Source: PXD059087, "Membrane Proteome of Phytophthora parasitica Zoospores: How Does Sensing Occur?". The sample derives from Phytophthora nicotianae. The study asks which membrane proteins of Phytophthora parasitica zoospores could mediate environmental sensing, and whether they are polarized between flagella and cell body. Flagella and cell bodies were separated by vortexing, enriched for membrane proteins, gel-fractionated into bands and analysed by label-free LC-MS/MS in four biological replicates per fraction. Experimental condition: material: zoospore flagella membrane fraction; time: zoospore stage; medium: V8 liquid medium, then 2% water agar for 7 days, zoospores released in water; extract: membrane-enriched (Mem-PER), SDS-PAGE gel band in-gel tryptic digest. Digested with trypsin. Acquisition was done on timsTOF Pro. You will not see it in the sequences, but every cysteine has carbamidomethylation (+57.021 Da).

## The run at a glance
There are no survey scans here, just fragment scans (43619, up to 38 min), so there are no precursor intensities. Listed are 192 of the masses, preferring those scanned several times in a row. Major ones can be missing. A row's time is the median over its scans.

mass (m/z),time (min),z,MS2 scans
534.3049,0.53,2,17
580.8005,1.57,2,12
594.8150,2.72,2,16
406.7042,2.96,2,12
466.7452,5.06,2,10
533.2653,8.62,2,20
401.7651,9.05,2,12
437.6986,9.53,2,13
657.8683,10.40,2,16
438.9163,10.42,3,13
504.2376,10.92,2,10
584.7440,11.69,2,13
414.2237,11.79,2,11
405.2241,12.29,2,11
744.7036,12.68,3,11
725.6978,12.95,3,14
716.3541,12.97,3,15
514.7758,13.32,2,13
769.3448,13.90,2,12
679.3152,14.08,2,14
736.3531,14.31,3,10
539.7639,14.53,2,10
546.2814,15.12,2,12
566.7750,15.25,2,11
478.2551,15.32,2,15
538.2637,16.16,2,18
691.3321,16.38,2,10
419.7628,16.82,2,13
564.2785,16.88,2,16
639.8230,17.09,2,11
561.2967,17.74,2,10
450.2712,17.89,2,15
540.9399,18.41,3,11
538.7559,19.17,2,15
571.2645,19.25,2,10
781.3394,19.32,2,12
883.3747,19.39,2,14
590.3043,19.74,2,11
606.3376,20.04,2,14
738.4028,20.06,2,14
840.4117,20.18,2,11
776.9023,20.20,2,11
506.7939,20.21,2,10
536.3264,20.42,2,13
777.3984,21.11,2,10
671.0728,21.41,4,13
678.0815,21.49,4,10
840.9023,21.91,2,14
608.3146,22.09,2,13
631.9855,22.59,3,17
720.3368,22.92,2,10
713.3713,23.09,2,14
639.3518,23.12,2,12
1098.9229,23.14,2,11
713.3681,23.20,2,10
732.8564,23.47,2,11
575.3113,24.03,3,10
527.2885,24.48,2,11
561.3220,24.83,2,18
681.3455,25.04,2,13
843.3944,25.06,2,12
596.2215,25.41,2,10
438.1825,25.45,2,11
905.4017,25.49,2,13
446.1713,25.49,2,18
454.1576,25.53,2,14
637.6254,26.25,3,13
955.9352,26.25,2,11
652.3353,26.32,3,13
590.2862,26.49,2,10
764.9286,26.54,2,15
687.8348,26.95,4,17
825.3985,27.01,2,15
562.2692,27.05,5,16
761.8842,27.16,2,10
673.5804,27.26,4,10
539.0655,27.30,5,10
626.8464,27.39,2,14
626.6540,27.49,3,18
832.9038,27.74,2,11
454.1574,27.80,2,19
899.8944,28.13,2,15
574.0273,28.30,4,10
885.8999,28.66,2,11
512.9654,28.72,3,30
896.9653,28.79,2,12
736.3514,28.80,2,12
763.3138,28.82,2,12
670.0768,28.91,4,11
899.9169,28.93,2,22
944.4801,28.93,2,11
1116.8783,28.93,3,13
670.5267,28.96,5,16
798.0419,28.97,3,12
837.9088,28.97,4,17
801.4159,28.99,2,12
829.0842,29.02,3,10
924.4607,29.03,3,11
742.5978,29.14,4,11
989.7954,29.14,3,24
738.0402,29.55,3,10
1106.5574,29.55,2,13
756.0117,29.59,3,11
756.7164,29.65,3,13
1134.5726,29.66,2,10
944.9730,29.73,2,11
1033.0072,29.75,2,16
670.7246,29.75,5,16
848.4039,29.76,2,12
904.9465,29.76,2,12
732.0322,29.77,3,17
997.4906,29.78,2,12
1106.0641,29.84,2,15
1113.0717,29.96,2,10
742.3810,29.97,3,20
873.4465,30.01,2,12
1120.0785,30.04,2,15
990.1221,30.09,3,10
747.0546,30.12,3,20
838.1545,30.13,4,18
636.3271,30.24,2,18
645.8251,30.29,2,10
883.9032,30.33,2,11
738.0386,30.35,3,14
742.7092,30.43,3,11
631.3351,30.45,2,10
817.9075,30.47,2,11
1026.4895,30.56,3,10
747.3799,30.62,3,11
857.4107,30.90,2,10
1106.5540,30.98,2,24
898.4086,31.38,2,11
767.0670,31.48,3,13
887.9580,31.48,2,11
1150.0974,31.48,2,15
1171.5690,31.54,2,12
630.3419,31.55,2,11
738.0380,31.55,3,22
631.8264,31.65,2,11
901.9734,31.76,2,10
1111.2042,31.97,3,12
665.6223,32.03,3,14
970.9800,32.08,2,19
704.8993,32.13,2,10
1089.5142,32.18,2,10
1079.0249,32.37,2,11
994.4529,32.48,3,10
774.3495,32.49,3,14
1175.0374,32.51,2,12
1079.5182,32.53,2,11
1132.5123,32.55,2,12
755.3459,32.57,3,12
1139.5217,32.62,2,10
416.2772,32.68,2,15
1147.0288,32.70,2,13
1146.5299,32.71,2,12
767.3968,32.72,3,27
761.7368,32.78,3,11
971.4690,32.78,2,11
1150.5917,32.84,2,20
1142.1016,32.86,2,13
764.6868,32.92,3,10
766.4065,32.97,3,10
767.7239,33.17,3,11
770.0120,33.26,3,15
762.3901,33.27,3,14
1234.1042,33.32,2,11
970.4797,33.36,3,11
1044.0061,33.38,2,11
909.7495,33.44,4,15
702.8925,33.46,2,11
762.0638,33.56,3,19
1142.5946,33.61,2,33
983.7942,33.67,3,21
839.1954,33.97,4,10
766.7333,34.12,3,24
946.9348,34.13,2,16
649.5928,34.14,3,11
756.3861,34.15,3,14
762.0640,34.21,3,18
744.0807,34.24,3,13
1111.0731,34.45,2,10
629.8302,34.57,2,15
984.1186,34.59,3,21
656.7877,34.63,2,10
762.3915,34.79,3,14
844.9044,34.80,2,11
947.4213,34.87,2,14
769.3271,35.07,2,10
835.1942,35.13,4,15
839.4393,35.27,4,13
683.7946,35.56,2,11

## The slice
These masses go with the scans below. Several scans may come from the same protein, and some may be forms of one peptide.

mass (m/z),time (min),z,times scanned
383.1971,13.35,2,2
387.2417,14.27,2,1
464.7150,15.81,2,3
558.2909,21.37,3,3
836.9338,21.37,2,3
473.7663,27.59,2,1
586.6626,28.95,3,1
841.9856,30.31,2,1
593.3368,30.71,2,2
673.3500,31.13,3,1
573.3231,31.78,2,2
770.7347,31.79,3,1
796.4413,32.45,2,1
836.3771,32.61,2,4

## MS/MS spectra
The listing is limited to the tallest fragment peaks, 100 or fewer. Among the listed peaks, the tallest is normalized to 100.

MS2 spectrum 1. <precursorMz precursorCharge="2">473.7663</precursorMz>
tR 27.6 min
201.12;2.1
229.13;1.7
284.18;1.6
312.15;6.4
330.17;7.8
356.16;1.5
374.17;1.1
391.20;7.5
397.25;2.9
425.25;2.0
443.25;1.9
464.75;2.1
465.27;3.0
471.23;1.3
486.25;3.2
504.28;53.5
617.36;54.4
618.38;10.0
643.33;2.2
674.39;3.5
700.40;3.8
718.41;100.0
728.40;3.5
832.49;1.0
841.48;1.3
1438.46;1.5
Explained peaks: 391.20: y3 | 504.28: y4 | 617.36: y5 | 718.41: y6 | 330.17: b3 | 443.25: b4 | 374.17: y3-NH3 | 700.40: y6-H2O | 312.15: b3-H2O | 201.12: a2
Ranking: {"DLTILTDR": "near certain, 99%"}

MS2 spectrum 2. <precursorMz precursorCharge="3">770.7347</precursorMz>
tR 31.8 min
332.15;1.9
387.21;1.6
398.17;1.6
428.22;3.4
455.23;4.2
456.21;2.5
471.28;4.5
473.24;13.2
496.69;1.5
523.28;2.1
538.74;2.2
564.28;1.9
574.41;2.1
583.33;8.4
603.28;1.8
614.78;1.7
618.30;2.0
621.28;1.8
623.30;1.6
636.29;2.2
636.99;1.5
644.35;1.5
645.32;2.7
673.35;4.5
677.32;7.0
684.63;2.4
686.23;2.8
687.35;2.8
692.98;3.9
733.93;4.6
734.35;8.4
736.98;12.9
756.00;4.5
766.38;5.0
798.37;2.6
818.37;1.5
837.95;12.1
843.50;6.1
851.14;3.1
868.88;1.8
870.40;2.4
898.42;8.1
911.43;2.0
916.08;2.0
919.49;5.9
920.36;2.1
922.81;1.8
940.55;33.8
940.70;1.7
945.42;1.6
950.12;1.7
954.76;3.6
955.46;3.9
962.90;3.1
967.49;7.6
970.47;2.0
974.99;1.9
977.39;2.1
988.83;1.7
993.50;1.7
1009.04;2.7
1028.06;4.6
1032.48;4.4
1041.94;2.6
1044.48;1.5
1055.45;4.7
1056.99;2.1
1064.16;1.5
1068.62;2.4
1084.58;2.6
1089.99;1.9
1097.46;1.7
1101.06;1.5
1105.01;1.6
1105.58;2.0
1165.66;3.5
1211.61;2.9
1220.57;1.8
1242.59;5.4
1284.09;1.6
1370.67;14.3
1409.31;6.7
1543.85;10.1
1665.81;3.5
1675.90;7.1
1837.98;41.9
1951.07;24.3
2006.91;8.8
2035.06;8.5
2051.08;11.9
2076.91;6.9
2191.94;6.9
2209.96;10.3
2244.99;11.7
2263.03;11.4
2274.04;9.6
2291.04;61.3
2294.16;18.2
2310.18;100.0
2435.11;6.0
Explained peaks: 843.50: y9 | 940.55: y10 | 1068.62: y11 | 1165.66: y12 | 583.33: y12++ | 1543.85: y16 | 837.95: y17++ | 1837.98: y18 | 919.49: y18++ | 1951.07: y19 | 473.24: b5 | 636.29: b6 | 1242.59: b12 | 1370.67: b13 | 734.35: b14++ | 798.37: b16++ | 2035.06: y20-NH3 | 455.23: b5-H2O | 456.21: b5-NH3 | 618.30: b6-H2O | 564.28: b11-H2O++ | 677.32: b13-NH3++ | 818.37: b17-NH3++ | 398.17: int(PAGGD)
Ranking: {"SGNTIYMAGHLPQPAGGDLILGK": "very likely, 90%"}

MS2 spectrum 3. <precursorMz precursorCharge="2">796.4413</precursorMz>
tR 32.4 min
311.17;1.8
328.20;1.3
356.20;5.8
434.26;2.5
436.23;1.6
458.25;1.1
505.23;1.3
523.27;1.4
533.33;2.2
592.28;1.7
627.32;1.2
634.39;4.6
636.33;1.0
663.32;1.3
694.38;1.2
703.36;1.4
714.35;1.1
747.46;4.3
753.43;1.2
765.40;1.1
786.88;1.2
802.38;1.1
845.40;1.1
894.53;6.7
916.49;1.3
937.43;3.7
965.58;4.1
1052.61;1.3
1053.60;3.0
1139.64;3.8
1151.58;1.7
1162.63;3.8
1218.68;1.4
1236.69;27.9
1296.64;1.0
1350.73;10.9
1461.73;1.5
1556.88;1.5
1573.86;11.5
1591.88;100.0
Explained peaks: 434.26: y4 | 533.33: y5 | 634.39: y6 | 747.46: y7 | 894.53: y8 | 965.58: y9 | 1052.61: y10 | 1139.64: y11 | 1236.69: y12 | 1350.73: y13 | 356.20: b4 | 627.32: b7 | 1218.68: y12-H2O | 436.23: b5-NH3 | 1591.88: precursor
Ranking: {"IGANPSSAFLTVSSLK": "near certain, 99%"}

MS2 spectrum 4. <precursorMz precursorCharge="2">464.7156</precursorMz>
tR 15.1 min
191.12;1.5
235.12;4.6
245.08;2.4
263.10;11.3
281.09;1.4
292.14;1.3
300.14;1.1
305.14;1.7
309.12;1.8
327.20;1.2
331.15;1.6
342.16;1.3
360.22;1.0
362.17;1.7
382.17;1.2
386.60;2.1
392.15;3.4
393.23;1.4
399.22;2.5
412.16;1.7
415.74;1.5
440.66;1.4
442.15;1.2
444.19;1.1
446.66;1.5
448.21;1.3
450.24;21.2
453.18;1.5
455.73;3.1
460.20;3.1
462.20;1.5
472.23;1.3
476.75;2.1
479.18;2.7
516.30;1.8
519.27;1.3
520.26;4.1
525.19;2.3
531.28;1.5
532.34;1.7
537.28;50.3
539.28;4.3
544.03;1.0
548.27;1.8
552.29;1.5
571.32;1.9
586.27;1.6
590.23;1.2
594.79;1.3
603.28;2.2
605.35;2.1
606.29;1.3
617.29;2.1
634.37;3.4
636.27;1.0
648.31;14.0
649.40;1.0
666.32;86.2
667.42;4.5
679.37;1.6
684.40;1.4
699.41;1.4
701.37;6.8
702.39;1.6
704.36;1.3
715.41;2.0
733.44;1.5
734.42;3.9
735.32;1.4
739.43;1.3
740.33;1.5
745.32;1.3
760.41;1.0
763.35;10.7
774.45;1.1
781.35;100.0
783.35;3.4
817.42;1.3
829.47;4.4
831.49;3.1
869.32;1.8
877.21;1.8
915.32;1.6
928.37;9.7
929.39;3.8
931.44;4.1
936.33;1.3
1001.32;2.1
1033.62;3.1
Explained peaks: 393.23: y3 | 450.24: y4 | 537.28: y5 | 666.32: y6 | 781.35: y7 | 263.10: b2 | 392.15: b3 | 479.18: b4 | 519.27: y5-H2O | 520.26: y5-NH3 | 648.31: y6-H2O | 763.35: y7-H2O | 382.17: y7-H2O++
Ranking: {"FDESGAFR": "near certain, 99%"}

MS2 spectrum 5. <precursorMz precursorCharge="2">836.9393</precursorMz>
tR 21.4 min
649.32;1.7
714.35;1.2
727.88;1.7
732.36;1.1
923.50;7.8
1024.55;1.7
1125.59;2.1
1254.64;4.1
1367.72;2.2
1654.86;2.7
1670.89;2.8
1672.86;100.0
Explained peaks: 923.50: y9 | 1024.55: y10 | 1125.59: y11 | 1254.64: y12 | 1367.72: y13 | 727.88: y14++ | 649.32: b6 | 714.35: b14++ | 732.36: b7-H2O | 1672.86: precursor
Ranking: {"AFSLETTPHESVAGVK": "very likely, 90%"}

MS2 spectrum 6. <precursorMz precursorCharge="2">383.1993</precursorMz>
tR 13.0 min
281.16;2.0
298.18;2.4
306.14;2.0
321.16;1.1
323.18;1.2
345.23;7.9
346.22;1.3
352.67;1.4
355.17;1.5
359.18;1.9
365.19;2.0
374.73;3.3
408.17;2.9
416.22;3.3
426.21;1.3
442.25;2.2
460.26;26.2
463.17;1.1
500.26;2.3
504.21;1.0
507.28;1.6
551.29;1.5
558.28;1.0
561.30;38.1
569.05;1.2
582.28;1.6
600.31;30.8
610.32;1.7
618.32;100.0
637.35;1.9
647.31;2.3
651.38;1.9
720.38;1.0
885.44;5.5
Explained peaks: 345.23: y3 | 460.26: y4 | 561.30: y5 | 618.32: y6 | 306.14: b3 | 442.25: y4-H2O | 600.31: y6-H2O
Ranking: {"FGTN(+0.98)GLR": "near certain, 98%"}

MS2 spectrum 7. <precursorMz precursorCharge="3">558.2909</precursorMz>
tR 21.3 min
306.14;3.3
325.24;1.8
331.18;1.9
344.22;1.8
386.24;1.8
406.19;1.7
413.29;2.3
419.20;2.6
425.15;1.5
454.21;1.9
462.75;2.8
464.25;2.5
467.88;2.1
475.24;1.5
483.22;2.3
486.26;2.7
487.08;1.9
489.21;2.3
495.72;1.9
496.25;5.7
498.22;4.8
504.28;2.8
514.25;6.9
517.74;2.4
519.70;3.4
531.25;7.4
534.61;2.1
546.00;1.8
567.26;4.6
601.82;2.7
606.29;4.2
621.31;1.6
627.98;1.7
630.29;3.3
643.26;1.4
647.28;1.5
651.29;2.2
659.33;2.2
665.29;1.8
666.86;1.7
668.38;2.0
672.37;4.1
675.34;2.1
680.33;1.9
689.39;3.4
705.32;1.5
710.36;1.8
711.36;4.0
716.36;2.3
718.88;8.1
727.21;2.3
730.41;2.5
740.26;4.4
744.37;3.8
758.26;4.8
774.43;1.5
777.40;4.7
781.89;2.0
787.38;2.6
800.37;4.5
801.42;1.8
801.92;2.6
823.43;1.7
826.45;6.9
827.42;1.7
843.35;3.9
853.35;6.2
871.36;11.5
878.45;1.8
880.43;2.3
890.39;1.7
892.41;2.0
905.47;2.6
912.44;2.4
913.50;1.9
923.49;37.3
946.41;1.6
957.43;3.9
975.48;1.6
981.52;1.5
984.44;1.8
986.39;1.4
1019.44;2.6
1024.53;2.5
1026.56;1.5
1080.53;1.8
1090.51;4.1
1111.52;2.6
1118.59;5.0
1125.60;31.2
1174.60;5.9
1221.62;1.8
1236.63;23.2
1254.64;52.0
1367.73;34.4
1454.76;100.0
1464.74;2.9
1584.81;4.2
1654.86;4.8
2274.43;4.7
The same neutral mass as scan 5, in a different charge state and at about the same time. The peaks in common include scan 5's y9, y10, y11, y12 and y13.
Explained peaks: 689.39: y7 | 826.45: y8 | 923.49: y9 | 1024.53: y10 | 1125.60: y11 | 1254.64: y12 | 1367.73: y13 | 1454.76: y14 | 801.42: y15++ | 306.14: b3 | 905.47: y9-H2O | 1236.63: y12-H2O | 718.88: y14-H2O++ | 1584.81: y15-NH3 | 801.92: y15++ M+1
Ranking: {"AFSLETTPHESVAGVK": "near certain, 99%"}

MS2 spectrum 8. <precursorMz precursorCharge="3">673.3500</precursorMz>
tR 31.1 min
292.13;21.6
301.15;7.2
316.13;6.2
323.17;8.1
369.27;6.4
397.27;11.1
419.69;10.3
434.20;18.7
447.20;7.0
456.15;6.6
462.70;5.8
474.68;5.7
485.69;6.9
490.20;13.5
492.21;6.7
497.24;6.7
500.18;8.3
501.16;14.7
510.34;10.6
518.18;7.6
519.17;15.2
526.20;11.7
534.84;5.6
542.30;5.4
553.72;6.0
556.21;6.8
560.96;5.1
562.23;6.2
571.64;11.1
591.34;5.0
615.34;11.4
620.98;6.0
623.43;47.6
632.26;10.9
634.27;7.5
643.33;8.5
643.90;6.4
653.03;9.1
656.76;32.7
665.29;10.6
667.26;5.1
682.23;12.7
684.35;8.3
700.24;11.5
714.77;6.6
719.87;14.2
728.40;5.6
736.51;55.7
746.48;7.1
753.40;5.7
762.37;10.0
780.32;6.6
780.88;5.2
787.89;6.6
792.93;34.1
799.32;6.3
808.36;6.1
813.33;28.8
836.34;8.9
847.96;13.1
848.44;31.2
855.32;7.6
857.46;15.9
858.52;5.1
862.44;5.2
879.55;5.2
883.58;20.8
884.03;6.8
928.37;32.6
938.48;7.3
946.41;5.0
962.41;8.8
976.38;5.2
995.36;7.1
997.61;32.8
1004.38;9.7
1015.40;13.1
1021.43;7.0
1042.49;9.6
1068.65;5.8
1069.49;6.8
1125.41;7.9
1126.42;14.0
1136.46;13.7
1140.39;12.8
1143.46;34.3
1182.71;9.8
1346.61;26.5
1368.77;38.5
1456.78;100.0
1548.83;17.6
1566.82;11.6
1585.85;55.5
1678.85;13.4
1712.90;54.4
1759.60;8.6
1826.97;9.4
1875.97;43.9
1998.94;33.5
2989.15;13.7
Explained peaks: 510.34: y4 | 623.43: y5 | 736.51: y6 | 883.58: y7 | 997.61: y8 | 1068.65: y9 | 534.84: y9++ | 1182.71: y10 | 1368.77: y12 | 728.40: y13++ | 792.93: y14++ | 1712.90: y15 | 571.64: y15+++ | 1875.97: y16 | 938.48: y16++ | 434.20: b4 | 836.34: b8 | 1021.43: b10 | 1566.82: y14-H2O | 847.96: y15-H2O++ | 848.44: y15-NH3++ | 632.26: b6-H2O | 1004.38: b10-NH3 | 492.21: int(AYQE)
Ranking: {"AAYQESGENANFILLLHK": "near certain, 99%"}

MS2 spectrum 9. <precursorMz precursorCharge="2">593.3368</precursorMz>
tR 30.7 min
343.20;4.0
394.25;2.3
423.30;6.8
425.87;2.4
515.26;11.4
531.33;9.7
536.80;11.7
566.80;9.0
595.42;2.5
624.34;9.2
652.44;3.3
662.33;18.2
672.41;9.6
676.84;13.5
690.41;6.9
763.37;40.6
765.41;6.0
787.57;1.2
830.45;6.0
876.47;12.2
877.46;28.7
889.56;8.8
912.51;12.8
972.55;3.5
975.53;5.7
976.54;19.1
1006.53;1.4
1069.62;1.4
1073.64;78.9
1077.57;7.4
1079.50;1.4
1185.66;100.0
Explained peaks: 515.26: y4 | 662.33: y5 | 763.37: y6 | 876.47: y7 | 975.53: y8 | 536.80: y9++ | 423.30: b4
Ranking: {"LPVITFPQDR": "near certain, 99%"}

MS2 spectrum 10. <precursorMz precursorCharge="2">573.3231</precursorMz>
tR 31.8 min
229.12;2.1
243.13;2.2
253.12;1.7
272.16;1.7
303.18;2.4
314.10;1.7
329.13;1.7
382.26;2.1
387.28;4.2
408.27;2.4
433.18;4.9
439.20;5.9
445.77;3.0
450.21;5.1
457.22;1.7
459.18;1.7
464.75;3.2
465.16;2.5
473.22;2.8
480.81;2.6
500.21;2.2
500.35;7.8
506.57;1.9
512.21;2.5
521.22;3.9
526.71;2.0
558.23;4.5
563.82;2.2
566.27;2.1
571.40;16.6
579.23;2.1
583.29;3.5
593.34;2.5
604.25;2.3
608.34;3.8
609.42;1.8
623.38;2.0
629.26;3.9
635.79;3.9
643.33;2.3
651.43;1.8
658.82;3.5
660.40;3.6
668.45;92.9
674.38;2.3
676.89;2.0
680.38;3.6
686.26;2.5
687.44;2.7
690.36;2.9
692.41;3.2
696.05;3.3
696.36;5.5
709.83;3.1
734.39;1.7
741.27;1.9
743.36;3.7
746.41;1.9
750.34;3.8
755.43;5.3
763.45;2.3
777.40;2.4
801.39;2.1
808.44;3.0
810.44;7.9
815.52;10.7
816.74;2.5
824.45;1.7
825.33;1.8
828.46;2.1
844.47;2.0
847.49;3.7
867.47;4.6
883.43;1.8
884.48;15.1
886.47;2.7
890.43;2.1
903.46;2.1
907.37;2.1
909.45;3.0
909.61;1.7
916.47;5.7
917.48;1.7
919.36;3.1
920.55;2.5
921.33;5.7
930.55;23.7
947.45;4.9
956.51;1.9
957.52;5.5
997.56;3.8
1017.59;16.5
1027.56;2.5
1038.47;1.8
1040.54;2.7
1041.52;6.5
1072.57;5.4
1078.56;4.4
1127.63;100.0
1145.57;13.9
Explained peaks: 500.35: y4 | 571.40: y5 | 668.45: y6 | 815.52: y7 | 408.27: y7++ | 930.55: y8 | 1017.59: y9 | 651.43: y6-NH3 | 314.10: b3-NH3 | 558.23: b5-NH3 | 629.26: b6-NH3
Ranking: {"QSDFPALVLR": "very likely, 95%"}

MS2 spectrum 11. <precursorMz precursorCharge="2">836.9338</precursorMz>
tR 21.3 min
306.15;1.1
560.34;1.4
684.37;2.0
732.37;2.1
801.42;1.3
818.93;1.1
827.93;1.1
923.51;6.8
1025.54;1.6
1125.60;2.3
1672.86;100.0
Same neutral mass as scan 7, in a different charge state and at about the same time. Shared peaks include scan 7's b3, y9, y11 and y15++.
Explained peaks: 560.34: y6 | 923.51: y9 | 1125.60: y11 | 684.37: y13++ | 801.42: y15++ | 306.15: b3 | 732.37: b7-H2O | 827.93: precursor-H2O++
Ranking: {"AFSLETTPHESVAGVK": "very likely, 90%"}

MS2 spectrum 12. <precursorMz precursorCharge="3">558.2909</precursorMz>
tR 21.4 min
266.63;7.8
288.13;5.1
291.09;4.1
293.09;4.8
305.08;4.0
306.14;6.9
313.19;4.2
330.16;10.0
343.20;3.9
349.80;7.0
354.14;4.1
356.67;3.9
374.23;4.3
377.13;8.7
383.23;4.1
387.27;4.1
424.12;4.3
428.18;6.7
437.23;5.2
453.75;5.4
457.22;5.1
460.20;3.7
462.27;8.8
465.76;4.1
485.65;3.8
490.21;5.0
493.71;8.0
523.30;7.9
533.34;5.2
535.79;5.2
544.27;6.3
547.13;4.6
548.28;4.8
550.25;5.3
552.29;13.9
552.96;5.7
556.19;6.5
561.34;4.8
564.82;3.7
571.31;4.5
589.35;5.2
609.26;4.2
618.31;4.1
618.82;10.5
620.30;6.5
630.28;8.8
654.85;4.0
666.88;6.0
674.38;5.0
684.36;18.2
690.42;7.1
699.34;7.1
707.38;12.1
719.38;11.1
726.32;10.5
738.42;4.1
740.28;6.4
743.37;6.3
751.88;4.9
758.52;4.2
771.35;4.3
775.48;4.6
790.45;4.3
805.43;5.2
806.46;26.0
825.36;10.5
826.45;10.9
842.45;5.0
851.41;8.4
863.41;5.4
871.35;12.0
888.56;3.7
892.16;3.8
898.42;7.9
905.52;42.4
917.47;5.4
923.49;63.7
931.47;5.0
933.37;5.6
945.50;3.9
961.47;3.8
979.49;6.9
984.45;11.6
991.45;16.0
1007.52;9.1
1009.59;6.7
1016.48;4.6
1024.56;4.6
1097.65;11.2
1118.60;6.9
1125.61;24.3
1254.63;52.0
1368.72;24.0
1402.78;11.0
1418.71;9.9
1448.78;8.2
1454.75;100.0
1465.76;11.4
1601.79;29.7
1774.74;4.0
The same precursor as scan 7 and at about the same time. Shared peaks include scan 7's b3, y8, y9, y11, y12 and y14.
Explained peaks: 826.45: y8 | 923.49: y9 | 1024.56: y10 | 1125.61: y11 | 1254.63: y12 | 684.36: y13++ | 1454.75: y14 | 1601.79: y15 | 306.14: b3 | 548.28: b5 | 1007.52: y10-NH3 | 618.82: y12-H2O++ | 719.38: y14-NH3++ | 288.13: b3-H2O | 552.29: precursor-H2O+++ | 354.14: int(HES)
Ranking: {"AFSLETTPHESVAGVK": "near certain, 99%"}

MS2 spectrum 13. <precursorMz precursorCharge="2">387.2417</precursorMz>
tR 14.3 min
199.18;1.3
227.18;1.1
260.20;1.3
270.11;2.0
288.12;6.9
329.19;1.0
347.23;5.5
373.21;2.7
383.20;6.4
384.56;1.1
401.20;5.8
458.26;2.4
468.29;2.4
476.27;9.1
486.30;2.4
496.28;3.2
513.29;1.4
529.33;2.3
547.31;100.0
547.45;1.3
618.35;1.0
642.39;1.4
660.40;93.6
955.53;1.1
Explained peaks: 260.20: y2 | 347.23: y3 | 476.27: y4 | 547.31: y5 | 660.40: y6 | 227.18: b2 | 458.26: y4-H2O | 642.39: y6-H2O | 496.28: b5-H2O | 199.18: a2 | 270.11: int(AES-H2O) | 288.12: int(AES) | 401.20: int(LAES)
Ranking: {"LLAESIK": "very likely, 95%"}

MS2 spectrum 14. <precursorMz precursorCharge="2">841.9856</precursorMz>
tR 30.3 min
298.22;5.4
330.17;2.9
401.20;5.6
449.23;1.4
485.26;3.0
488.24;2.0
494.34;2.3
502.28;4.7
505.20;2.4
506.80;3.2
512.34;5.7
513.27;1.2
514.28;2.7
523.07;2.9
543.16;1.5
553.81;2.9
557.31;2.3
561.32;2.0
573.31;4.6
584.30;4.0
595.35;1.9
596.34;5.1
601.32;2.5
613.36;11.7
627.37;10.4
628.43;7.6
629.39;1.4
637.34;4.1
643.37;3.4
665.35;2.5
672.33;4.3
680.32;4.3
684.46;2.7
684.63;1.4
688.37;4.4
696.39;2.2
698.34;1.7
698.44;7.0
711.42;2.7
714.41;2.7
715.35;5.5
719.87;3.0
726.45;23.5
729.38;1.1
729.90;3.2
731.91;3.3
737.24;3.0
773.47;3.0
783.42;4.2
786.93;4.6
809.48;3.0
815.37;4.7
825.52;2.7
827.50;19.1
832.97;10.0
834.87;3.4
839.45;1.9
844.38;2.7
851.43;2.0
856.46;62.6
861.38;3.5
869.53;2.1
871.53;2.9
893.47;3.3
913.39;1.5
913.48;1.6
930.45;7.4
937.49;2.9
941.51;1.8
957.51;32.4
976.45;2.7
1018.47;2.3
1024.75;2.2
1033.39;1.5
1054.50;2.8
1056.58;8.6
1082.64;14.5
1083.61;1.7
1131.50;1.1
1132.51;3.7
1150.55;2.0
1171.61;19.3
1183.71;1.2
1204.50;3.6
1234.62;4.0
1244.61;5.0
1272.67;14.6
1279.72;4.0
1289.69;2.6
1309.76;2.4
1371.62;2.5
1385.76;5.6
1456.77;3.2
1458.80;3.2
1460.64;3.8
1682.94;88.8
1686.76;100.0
Explained peaks: 502.28: y4 | 688.37: y6 | 856.46: y8 | 957.51: y9 | 1056.58: y10 | 1171.61: y11 | 1272.67: y12 | 1385.76: y13 | 1456.77: y14 | 298.22: b3 | 512.34: b5 | 627.37: b6 | 726.45: b7 | 827.50: b8 | 1309.76: b13 | 584.30: y5-NH3 | 839.45: y8-NH3 | 719.87: y14-H2O++ | 494.34: b5-H2O | 809.48: b8-H2O | 832.97: precursor-H2O++
Ranking: {"IIALTDVTPASVQQAR": "very likely, 90%"}

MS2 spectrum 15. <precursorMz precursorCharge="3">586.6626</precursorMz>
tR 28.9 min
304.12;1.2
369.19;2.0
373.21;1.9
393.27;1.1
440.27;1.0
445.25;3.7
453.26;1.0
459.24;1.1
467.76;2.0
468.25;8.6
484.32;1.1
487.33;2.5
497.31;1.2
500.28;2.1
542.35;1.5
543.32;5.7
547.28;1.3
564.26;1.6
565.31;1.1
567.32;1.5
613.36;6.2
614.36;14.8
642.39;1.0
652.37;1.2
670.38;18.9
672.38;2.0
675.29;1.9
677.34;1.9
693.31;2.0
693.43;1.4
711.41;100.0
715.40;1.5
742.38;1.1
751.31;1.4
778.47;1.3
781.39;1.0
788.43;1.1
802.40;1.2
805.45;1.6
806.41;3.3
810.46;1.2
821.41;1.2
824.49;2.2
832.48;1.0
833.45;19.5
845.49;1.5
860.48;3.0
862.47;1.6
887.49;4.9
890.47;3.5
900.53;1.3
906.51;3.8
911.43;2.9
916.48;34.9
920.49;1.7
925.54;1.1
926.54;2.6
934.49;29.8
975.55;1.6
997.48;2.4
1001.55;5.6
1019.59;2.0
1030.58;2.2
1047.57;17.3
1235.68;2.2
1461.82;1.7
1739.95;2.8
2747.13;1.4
Explained peaks: 373.21: y3 | 543.32: y5 | 614.36: y6 | 711.41: y7 | 824.49: y8 | 925.54: y9 | 500.28: b4 | 613.36: b5 | 670.38: b6 | 833.45: b7 | 934.49: b8 | 467.76: b8++ | 1047.57: b9 | 652.37: b6-H2O | 916.48: b8-H2O | 459.24: b8-NH3++ | 642.39: a6 | 805.45: a7
Ranking: {"KIEELGYTLPAVAEPK": "near certain, 99%"}

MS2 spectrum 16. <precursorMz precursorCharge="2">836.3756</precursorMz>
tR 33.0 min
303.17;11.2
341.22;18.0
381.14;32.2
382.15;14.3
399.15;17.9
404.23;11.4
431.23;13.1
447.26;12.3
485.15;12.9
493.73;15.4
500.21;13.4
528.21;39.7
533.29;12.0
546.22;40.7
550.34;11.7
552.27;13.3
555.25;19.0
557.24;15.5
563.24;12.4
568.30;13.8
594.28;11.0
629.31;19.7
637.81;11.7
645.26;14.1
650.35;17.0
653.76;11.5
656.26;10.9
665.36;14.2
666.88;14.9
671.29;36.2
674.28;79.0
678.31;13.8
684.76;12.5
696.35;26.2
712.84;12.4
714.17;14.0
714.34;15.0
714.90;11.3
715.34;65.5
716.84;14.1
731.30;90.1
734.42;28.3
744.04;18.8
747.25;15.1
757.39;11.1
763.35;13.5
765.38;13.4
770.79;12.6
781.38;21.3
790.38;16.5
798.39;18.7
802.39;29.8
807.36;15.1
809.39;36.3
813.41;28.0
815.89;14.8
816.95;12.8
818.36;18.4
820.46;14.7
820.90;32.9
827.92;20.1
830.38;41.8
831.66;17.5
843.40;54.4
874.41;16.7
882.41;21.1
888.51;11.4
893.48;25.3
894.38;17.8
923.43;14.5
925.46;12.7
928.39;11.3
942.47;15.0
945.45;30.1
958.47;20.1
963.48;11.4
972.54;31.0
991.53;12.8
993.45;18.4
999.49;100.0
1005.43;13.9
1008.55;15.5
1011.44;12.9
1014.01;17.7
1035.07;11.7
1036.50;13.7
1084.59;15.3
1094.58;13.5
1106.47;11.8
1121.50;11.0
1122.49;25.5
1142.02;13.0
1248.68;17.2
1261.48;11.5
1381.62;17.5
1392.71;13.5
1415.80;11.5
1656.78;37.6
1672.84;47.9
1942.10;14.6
Explained peaks: none made
Ranking: none found

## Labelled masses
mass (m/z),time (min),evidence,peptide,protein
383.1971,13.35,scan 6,FGTN(+0.98)GLR,Uncharacterized protein (A0A0W8D5I0)
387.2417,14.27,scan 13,LLAESIK,Ubiquitin-like domain-containing protein (W2JEM1)
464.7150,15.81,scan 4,FDESGAFR,Ubiquitin-like domain-containing protein (W2JEM1)
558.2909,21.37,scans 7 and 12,AFSLETTPHESVAGVK,Ubiquitin-like domain-containing protein (W2JEM1)
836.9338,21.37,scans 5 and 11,AFSLETTPHESVAGVK,Ubiquitin-like domain-containing protein (W2JEM1)
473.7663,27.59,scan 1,DLTILTDR,13 kDa deflagellation-inducible protein (W2GZA1)
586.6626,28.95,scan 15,KIEELGYTLPAVAEPK,Endoribonuclease L-PSP/chorismate mutase-like domain-containing protein (W2H8S5)
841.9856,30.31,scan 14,IIALTDVTPASVQQAR,Uncharacterized protein (A0A0W8D5I0)
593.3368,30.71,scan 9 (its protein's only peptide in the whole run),LPVITFPQDR,Small ribosomal subunit protein mS23 (W2GRV9) (rests on one peptide)
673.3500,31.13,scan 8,AAYQESGENANFILLLHK,Ubiquitin-like domain-containing protein (W2JEM1)
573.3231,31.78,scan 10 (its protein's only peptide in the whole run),QSDFPALVLR,Serine/threonine-protein phosphatase 2A activator (W2N6N7) (rests on one peptide)
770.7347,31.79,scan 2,SGNTIYMAGHLPQPAGGDLILGK,Endoribonuclease L-PSP/chorismate mutase-like domain-containing protein (W2H8S5)
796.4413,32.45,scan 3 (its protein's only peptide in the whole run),IGANPSSAFLTVSSLK,Uncharacterized protein (W2LQP4) (rests on one peptide)
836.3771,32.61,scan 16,unknown,-

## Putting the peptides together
- Scans 2 and 15: 2 peptides of Endoribonuclease L-PSP/chorismate mutase-like domain-containing protein (AM587_10006148, W2H8S5). These scans cover residues 25-40 and 49-71 of its 172 residues.
- Scans 4, 5, 7, 8, 11, 12 and 13: 4 peptides of Ubiquitin-like domain-containing protein (AM587_10008072, W2JEM1). These scans cover residues 24-57, 95-101 and 299-306 of its 331 residues.
- Scans 6 and 14: 2 peptides of Uncharacterized protein (AM587_10001766, A0A0W8D5I0). These scans cover residues 62-77 and 177-183 of its 438 residues.